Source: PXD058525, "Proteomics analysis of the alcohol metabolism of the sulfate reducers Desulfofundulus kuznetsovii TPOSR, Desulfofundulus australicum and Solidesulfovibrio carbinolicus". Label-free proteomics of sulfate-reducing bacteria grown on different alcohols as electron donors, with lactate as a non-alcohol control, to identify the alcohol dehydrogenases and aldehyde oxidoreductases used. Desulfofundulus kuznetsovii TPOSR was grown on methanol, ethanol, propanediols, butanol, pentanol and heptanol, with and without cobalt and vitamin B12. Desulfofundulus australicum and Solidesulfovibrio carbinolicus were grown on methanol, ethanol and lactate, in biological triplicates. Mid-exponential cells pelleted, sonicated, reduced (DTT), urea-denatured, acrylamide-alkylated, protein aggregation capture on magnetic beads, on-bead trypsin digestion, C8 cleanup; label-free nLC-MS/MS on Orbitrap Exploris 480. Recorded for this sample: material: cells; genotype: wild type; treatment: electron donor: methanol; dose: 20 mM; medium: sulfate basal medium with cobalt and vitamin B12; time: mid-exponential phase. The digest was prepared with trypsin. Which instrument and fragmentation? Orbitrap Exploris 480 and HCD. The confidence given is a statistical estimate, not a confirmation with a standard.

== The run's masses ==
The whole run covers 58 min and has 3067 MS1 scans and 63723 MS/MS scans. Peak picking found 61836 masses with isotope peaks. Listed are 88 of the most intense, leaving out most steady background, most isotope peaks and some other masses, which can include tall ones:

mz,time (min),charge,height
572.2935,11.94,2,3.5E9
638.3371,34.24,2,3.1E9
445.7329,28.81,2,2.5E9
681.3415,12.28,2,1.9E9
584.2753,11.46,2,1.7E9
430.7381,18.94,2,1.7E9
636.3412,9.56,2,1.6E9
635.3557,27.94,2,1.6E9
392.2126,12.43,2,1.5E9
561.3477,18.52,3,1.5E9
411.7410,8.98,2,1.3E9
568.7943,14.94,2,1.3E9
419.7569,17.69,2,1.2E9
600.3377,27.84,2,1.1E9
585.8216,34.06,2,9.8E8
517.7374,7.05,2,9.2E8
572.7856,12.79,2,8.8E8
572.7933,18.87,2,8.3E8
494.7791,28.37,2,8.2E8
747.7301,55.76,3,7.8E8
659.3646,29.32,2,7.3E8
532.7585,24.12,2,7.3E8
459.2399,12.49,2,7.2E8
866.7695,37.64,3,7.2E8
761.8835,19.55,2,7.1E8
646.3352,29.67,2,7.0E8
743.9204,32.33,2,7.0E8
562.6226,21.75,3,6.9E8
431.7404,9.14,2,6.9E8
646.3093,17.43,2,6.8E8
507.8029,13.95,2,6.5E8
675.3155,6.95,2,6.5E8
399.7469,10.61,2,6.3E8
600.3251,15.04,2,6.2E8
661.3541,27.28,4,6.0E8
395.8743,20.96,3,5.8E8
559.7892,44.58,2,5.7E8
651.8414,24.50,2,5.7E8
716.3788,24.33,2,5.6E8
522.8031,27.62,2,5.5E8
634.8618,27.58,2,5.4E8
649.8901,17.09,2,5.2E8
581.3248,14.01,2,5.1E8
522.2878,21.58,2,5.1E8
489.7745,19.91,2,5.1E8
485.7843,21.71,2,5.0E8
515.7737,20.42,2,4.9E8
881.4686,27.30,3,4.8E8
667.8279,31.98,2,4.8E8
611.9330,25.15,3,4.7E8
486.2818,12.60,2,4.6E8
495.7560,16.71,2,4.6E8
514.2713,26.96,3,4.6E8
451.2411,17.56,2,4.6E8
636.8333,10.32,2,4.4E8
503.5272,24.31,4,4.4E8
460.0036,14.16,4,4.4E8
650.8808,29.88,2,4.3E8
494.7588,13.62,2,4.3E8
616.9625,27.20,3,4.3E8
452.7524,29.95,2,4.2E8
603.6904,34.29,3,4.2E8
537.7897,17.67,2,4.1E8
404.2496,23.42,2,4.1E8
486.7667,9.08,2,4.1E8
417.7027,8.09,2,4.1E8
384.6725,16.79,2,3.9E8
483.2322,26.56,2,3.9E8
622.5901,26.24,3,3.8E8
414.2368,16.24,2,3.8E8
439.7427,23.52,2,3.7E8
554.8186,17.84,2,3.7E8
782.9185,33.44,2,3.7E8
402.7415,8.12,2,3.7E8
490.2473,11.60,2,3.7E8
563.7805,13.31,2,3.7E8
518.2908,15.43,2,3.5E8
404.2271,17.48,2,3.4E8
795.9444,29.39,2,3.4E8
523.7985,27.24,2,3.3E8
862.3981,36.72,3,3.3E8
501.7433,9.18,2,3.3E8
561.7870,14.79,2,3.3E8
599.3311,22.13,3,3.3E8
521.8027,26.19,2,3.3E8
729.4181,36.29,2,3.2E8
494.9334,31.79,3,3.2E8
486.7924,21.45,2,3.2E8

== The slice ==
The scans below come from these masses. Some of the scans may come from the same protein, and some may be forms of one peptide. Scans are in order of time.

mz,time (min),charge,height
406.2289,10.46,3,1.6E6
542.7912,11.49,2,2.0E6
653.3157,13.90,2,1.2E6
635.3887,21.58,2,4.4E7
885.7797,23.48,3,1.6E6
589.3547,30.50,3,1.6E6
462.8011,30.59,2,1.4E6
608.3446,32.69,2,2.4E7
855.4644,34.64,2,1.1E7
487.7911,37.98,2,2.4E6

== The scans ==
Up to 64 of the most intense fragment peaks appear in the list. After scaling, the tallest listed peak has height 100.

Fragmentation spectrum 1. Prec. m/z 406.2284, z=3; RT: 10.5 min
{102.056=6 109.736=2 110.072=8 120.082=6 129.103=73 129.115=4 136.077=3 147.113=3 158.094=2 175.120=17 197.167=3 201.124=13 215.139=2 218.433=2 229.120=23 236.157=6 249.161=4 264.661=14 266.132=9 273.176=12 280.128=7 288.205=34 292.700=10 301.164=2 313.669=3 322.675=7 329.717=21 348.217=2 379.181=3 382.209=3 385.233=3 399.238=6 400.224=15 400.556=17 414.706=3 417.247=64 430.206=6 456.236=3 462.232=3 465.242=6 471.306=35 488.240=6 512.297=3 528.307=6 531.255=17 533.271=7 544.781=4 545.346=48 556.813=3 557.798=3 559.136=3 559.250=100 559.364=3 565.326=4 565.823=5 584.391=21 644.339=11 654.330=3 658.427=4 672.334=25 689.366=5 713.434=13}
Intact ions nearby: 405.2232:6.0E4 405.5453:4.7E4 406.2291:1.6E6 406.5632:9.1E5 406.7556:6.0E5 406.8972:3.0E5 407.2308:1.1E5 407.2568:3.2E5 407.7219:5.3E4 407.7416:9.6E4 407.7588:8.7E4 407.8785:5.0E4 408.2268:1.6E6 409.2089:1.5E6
Marked peaks: 175.120: y(1) | 288.205: y(2) | 417.247: y(3) | 545.346: y(4) | 273.176: y(4)^2+ | 658.427: y(5) | 329.717: y(5)^2+ | 565.326: y(9)^2+ | 301.164: b(3) | 430.206: b(4) | 559.250: b(5) | 280.128: b(5)^2+ | 672.334: b(6) | 465.242: b(8)^2+ | 158.094: y(1)-NH3 | 399.238: y(3)-H2O | 264.661: y(4)-NH3^2+ | 385.233: y(6)-H2O^2+ | 556.813: y(9)-NH3^2+ | 654.330: b(6)-H2O | 456.236: b(8)-H2O^2+ | 531.255: a(5) | 644.339: a(6) | 400.224: parent-H2O^3+ | 400.556: parent-NH3^3+ | 102.056: E immonium | 129.115: R immonium | 565.823: y(9)^2+ isotope
Peptide call: SGREEIKEIR
Probability correct: 99%
Competing matches: none close

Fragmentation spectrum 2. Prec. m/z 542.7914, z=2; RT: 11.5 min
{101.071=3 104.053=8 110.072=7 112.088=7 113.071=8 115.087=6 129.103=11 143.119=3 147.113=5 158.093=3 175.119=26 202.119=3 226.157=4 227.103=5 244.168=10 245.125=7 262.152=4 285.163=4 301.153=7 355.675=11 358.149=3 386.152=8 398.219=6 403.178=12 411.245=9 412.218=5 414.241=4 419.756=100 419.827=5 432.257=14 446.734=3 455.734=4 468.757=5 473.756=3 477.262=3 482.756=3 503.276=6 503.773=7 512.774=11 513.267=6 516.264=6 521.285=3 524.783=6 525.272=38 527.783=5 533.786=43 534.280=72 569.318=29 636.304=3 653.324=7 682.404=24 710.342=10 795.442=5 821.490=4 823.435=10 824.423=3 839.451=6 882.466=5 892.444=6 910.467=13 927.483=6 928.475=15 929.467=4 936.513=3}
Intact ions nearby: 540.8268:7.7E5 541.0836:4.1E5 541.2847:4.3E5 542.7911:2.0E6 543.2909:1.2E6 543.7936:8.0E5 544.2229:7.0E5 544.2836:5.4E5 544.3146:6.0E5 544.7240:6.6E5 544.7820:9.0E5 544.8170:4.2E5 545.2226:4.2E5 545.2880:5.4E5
Marked peaks: 175.119: y(1) | 262.152: y(2) | 432.257: y(4) | 569.318: y(5) | 285.163: y(5)^2+ | 682.404: y(6) | 419.756: y(7)^2+ | 403.178: b(3) | 516.264: b(4) | 653.324: b(5) | 710.342: b(6) | 355.675: b(6)^2+ | 823.435: b(7) | 412.218: b(7)^2+ | 910.467: b(8) | 455.734: b(8)^2+ | 158.093: y(1)-NH3 | 245.125: y(2)-NH3 | 411.245: y(7)-NH3^2+ | 936.513: y(8)-NH3 | 468.757: y(8)-NH3^2+ | 386.152: b(3)-NH3 | 892.444: b(8)-H2O | 446.734: b(8)-H2O^2+ | 882.466: a(8) | 533.786: parent-H2O^2+ | 534.280: parent-NH3^2+ | 104.053: M immonium | 110.072: H immonium | 112.088: R-NH3 immonium
Peptide call: MDRIHGISR
Probability correct: 99%
Competing matches: none close

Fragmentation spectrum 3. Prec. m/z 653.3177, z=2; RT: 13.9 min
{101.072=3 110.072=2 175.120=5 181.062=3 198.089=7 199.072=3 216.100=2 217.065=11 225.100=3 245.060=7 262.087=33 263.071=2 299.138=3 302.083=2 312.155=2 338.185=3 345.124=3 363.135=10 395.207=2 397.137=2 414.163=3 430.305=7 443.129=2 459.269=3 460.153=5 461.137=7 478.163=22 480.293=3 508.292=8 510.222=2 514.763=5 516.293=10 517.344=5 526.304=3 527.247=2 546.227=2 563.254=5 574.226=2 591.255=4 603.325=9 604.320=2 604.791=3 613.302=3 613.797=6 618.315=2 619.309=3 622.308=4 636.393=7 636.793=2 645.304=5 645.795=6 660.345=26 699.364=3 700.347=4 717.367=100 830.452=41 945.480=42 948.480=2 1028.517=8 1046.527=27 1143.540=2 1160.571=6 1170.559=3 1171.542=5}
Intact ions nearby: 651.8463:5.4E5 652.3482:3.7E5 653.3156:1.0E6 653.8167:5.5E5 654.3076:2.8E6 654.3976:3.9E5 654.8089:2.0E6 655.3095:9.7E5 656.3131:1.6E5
Marked peaks: 618.315: y(6) | 101.072: Q immonium
Peptide call: ETQDTLAAEEAK
Probability correct: 50%
Competing matches: none close
Likely interfering peptide: M(+15.99)NTDLGGSGGNLR (2+, m/z 654.31): 175.120: y(1) | 262.087: b(2) | 363.135: b(3) | 459.269: y(4) | 478.163: b(4) | 516.293: y(5) | 603.325: y(6) | 660.345: y(7) | 717.367: y(8) | 830.452: y(9) | 945.480: y(10) | 1046.527: y(11) | 1160.571: y(12)

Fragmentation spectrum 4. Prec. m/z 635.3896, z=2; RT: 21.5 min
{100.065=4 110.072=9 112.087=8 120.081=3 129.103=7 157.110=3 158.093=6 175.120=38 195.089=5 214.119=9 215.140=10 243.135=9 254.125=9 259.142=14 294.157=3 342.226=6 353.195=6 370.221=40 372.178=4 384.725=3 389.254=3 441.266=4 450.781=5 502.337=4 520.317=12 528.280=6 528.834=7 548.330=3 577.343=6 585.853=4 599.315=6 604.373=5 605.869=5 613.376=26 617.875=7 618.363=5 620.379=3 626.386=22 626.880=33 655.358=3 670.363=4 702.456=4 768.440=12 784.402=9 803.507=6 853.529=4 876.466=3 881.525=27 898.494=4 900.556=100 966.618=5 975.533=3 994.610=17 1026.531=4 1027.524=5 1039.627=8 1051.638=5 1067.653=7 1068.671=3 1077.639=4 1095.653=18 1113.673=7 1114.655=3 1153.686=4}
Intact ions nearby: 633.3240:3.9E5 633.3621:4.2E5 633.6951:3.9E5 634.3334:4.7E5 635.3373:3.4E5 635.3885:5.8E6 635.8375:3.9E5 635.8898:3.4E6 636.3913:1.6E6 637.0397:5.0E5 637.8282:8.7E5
Marked peaks: 175.120: y(1) | 389.254: y(3) | 502.337: y(4) | 702.456: y(6) | 803.507: y(7) | 900.556: y(8) | 450.781: y(8)^2+ | 528.834: y(9)^2+ | 585.853: y(10)^2+ | 214.119: b(2) | 370.221: b(3) | 655.358: b(6) | 768.440: b(7) | 384.725: b(7)^2+ | 881.525: b(8) | 441.266: b(8)^2+ | 994.610: b(9) | 1095.653: b(10) | 548.330: b(10)^2+ | 157.110: y(1)-H2O | 158.093: y(1)-NH3 | 259.142: y(2)-NH3 | 1039.627: y(9)-NH3 | 520.317: y(9)-NH3^2+ | 1153.686: y(10)-NH3 | 577.343: y(10)-NH3^2+ | 353.195: b(3)-NH3 | 1077.639: b(10)-H2O | 342.226: a(3) | 853.529: a(8) | 966.618: a(9) | 626.386: parent-H2O^2+ | 626.880: parent-NH3^2+ | 215.140: internal LT | 112.087: R-NH3 immonium
Peptide call: VNRPTSLLLTR
Probability correct: 99%
Competing matches: none close

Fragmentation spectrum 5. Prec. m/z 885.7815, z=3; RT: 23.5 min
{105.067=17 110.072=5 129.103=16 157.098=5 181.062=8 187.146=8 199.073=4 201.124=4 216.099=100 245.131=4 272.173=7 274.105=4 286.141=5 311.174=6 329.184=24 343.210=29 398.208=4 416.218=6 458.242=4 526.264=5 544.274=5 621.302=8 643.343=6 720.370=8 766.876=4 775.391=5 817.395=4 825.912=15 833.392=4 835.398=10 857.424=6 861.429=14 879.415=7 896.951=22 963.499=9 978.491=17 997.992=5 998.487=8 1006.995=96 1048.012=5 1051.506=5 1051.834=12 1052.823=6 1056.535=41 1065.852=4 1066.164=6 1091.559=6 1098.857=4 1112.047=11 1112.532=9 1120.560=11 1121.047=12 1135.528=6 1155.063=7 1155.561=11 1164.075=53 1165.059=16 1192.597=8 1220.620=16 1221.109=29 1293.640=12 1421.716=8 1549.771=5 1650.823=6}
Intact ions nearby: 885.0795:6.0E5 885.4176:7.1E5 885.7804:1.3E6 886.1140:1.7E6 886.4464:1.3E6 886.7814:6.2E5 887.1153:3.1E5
Marked peaks: 272.173: y(2) | 343.210: y(3) | 458.242: y(4) | 621.302: y(5) | 720.370: y(6) | 835.398: y(7) | 963.499: y(8) | 1091.559: y(9) | 1192.597: y(10) | 1293.640: y(11) | 1421.716: y(12) | 1549.771: y(13) | 775.391: y(13)^2+ | 1650.823: y(14) | 825.912: y(14)^2+ | 861.429: y(15)^2+ | 896.951: y(16)^2+ | 978.491: y(17)^2+ | 1006.995: y(18)^2+ | 1056.535: y(19)^2+ | 1120.560: y(20)^2+ | 1164.075: y(21)^2+ | 1220.620: y(22)^2+ | 216.099: b(2) | 329.184: b(3) | 416.218: b(4) | 544.274: b(5) | 643.343: b(6) | 817.395: y(7)-H2O | 766.876: y(13)-NH3^2+ | 997.992: y(18)-H2O^2+ | 998.487: y(18)-NH3^2+ | 1048.012: y(19)-NH3^2+ | 1112.047: y(20)-NH3^2+ | 1155.063: y(21)-H2O^2+ | 1155.561: y(21)-NH3^2+ | 199.073: b(2)-NH3 | 311.174: b(3)-H2O | 398.208: b(4)-H2O | 526.264: b(5)-H2O | 129.103: internal VG-CO | 157.098: internal VG | 201.124: internal IS
Peptide call: SQISQVGYAATQQTTQKDVYDAPR
Probability correct: 99%
Competing matches: none close

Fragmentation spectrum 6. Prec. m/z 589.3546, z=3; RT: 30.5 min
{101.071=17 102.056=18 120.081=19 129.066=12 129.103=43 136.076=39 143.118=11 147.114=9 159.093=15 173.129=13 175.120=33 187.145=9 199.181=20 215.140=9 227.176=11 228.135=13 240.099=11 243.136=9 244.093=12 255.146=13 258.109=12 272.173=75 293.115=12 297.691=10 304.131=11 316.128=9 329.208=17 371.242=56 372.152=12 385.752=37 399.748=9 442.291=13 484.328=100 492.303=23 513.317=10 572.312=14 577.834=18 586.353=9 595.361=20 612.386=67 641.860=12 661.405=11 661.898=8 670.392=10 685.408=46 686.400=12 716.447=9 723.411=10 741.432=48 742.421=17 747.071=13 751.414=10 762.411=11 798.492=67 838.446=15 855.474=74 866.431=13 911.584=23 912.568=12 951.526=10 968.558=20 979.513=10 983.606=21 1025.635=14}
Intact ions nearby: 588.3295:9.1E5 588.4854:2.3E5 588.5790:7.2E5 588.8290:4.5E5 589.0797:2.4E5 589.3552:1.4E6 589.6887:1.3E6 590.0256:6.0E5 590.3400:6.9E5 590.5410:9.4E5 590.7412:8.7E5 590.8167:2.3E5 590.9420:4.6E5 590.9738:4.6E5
Marked peaks: 175.120: y(1) | 272.173: y(2) | 371.242: y(3) | 484.328: y(4) | 612.386: y(5) | 741.432: y(6) | 855.474: y(7) | 968.558: y(8) | 129.103: b(2)^2+ | 685.408: b(5) | 798.492: b(6) | 399.748: b(6)^2+ | 911.584: b(7) | 513.317: b(8)^2+ | 577.834: b(9)^2+ | 641.860: b(10)^2+ | 255.146: y(2)-NH3 | 595.361: y(5)-NH3 | 723.411: y(6)-H2O | 838.446: y(7)-NH3 | 951.526: y(8)-NH3 | 199.181: internal IL-CO | 215.140: internal EI-CO | 227.176: internal IL | 228.135: internal LN | 240.099: internal EQ-H2O | 243.136: internal EI | 244.093: internal NE | 258.109: internal EQ | 372.152: internal NEQ | 101.071: Q immonium | 102.056: E immonium | 159.093: W immonium
Peptide call: KKWEILLNEQLVPR
Probability correct: 99%
Competing matches: none close

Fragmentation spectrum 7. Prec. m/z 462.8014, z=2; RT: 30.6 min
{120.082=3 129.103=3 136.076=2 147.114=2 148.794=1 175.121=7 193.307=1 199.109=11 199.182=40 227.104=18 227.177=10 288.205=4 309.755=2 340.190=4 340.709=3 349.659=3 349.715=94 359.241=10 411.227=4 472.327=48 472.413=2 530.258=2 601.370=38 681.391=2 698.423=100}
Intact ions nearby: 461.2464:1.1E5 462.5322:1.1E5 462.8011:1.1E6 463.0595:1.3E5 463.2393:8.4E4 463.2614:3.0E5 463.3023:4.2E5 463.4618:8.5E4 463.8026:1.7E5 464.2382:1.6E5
Marked peaks: 175.121: y(1) | 288.205: y(2) | 359.241: y(3) | 472.327: y(4) | 601.370: y(5) | 698.423: y(6) | 349.715: y(6)^2+ | 227.177: b(2) | 681.391: y(6)-NH3 | 340.709: y(6)-H2O^2+ | 199.182: a(2) | 199.109: internal PE-CO | 227.104: internal PE | 340.190: internal LPE | 411.227: internal PELA
Peptide call: LLPELAIR
Probability correct: 99%
Competing matches: none close

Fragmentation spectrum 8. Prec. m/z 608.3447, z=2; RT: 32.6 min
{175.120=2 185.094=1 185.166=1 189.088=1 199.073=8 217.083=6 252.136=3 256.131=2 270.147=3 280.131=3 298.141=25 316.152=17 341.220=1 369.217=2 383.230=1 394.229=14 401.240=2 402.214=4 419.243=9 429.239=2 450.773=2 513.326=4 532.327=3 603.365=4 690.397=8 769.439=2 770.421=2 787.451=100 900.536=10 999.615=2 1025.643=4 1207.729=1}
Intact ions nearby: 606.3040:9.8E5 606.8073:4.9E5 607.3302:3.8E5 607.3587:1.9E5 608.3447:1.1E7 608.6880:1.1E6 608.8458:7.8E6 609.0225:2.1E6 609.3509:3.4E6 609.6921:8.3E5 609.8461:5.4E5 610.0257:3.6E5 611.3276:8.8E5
Marked peaks: 175.120: y(1) | 419.243: y(3) | 532.327: y(4) | 603.365: y(5) | 690.397: y(6) | 787.451: y(7) | 394.229: y(7)^2+ | 900.536: y(8) | 450.773: y(8)^2+ | 217.083: b(2) | 316.152: b(3) | 429.239: b(4) | 402.214: y(3)-NH3 | 769.439: y(7)-H2O | 770.421: y(7)-NH3 | 199.073: b(2)-H2O | 298.141: b(3)-H2O | 189.088: a(2) | 401.240: a(4) | 185.094: internal PS | 256.131: internal PSA | 369.217: internal LPSA
Peptide call: ESVLPSAIPFR
Probability correct: 99%
Competing matches: none close

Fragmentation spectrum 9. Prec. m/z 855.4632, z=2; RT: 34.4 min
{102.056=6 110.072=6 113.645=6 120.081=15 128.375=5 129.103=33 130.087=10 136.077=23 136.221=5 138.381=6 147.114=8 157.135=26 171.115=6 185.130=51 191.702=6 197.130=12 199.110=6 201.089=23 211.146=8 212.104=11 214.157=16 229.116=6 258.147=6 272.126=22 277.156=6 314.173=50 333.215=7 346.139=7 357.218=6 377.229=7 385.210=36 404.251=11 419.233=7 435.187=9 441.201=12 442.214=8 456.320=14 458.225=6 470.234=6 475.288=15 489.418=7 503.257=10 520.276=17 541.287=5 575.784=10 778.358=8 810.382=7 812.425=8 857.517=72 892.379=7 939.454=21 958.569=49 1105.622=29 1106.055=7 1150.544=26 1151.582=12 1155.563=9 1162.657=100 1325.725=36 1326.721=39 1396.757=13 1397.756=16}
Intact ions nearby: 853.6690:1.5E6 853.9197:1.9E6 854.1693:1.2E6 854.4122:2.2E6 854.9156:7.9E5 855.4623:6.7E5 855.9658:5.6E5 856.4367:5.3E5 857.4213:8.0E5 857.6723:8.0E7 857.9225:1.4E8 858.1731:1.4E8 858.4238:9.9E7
Marked peaks: 147.114: y(1) | 333.215: y(3) | 404.251: y(4) | 475.288: y(5) | 857.517: y(9) | 958.569: y(10) | 1105.622: y(11) | 1162.657: y(12) | 1325.725: y(13) | 1396.757: y(14) | 185.130: b(2) | 314.173: b(3) | 385.210: b(4) | 129.103: y(1)-H2O | 130.087: y(1)-NH3 | 157.135: a(2) | 357.218: a(4) | 171.115: internal TP-CO | 199.110: internal TP | 201.089: internal AE | 258.147: internal ASV | 272.126: internal AEA | 435.187: internal AEAY | 102.056: E immonium | 120.081: F immonium | 136.077: Y immonium | 1326.721: y(13) isotope | 1397.756: y(14) isotope
Peptide call: LAEAYGFTPTALAASVK
Probability correct: 99%
Competing matches: none close

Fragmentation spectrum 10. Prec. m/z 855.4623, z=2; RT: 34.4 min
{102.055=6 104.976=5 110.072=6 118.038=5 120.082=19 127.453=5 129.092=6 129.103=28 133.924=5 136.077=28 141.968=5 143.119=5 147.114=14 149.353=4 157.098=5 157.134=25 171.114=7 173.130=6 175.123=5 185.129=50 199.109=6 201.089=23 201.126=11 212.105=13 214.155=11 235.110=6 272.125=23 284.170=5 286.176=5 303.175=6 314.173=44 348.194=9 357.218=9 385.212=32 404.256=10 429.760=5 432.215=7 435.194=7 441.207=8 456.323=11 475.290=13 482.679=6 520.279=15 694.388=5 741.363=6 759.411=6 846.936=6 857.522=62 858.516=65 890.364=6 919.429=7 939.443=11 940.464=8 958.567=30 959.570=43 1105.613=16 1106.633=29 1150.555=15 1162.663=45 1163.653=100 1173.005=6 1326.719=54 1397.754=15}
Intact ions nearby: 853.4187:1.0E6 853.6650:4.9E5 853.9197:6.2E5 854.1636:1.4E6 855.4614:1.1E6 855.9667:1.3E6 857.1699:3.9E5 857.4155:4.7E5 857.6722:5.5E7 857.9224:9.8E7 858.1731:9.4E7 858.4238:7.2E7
The same precursor as scan 9 and at about the same time. Recurring here: that scan's b(4), y(1), y(4), y(5), y(9), y(10), y(11) and y(12).
Marked peaks: 147.114: y(1) | 404.256: y(4) | 475.290: y(5) | 857.522: y(9) | 958.567: y(10) | 1105.613: y(11) | 1162.663: y(12) | 185.129: b(2) | 314.173: b(3) | 385.212: b(4) | 129.103: y(1)-H2O | 157.134: a(2) | 286.176: a(3) | 357.218: a(4) | 846.936: parent-NH3^2+ | 272.125: internal AEA | 435.194: internal AEAY | 102.055: E immonium | 120.082: F immonium | 136.077: Y immonium
Peptide call: LAEAYGFTPTALAASVK
Probability correct: 99%
Competing matches: none close

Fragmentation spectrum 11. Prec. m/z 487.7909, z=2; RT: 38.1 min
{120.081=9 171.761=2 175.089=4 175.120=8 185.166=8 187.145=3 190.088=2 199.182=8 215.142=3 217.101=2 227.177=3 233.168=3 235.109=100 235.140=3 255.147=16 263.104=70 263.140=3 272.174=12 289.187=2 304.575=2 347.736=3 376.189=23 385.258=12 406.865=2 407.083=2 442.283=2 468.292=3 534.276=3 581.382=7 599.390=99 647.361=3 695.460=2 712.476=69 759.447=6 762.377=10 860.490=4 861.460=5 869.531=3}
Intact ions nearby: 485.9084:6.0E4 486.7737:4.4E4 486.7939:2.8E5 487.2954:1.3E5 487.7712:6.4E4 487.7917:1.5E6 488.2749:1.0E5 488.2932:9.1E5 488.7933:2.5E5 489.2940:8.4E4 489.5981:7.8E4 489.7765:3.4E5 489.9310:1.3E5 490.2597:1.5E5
Marked peaks: 175.120: y(1) | 272.174: y(2) | 385.258: y(3) | 599.390: y(5) | 712.476: y(6) | 263.104: b(2) | 376.189: b(3) | 255.147: y(2)-NH3 | 468.292: y(4)-H2O | 581.382: y(5)-H2O | 347.736: y(6)-H2O^2+ | 235.109: a(2) | 187.145: internal LT-CO | 199.182: internal LL-CO | 215.142: internal LT | 227.177: internal LL | 120.081: F immonium
Peptide call: DFLLTLPR
Probability correct: 99%
Competing matches: none close

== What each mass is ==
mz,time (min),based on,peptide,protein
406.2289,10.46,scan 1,SGREEIKEIR,MobA/MobL protein domain-containing protein (A0A4P6HQT9)
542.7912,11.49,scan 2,MDRIHGISR,tkt
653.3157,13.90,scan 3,ETQDTLAAEEAK (only a guess),"MobA/MobL protein domain-containing protein (A0A4P6HQT9), if the peptide is right"
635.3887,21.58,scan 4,VNRPTSLLLTR,tkt
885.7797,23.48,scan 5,SQISQVGYAATQQTTQKDVYDAPR,MobA/MobL protein domain-containing protein (A0A4P6HQT9)
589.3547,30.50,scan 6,KKWEILLNEQLVPR,MobA/MobL protein domain-containing protein (A0A4P6HQT9)
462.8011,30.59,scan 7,LLPELAIR,tkt
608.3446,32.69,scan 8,ESVLPSAIPFR,tkt
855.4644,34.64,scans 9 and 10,LAEAYGFTPTALAASVK,tkt
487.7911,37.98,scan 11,DFLLTLPR,MobA/MobL protein domain-containing protein (A0A4P6HQT9)

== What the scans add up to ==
- Scans 1, 5, 6 and 11: 4 peptides of MobA/MobL protein domain-containing protein (C3Y92_20590, A0A4P6HQT9, Solidesulfovibrio carbinolicus). These scans cover residues 85-92, 172-195 and 257-280 of its 283 residues. Scan 3 may belong here too.
- Scans 2, 4, 7, 8, 9 and 10: 5 peptides of Transketolase (tkt, A0A4P6HQN8, Solidesulfovibrio carbinolicus). These scans cover residues 507-517, 570-577, 596-606, 624-632 and 642-658 of its 664 residues.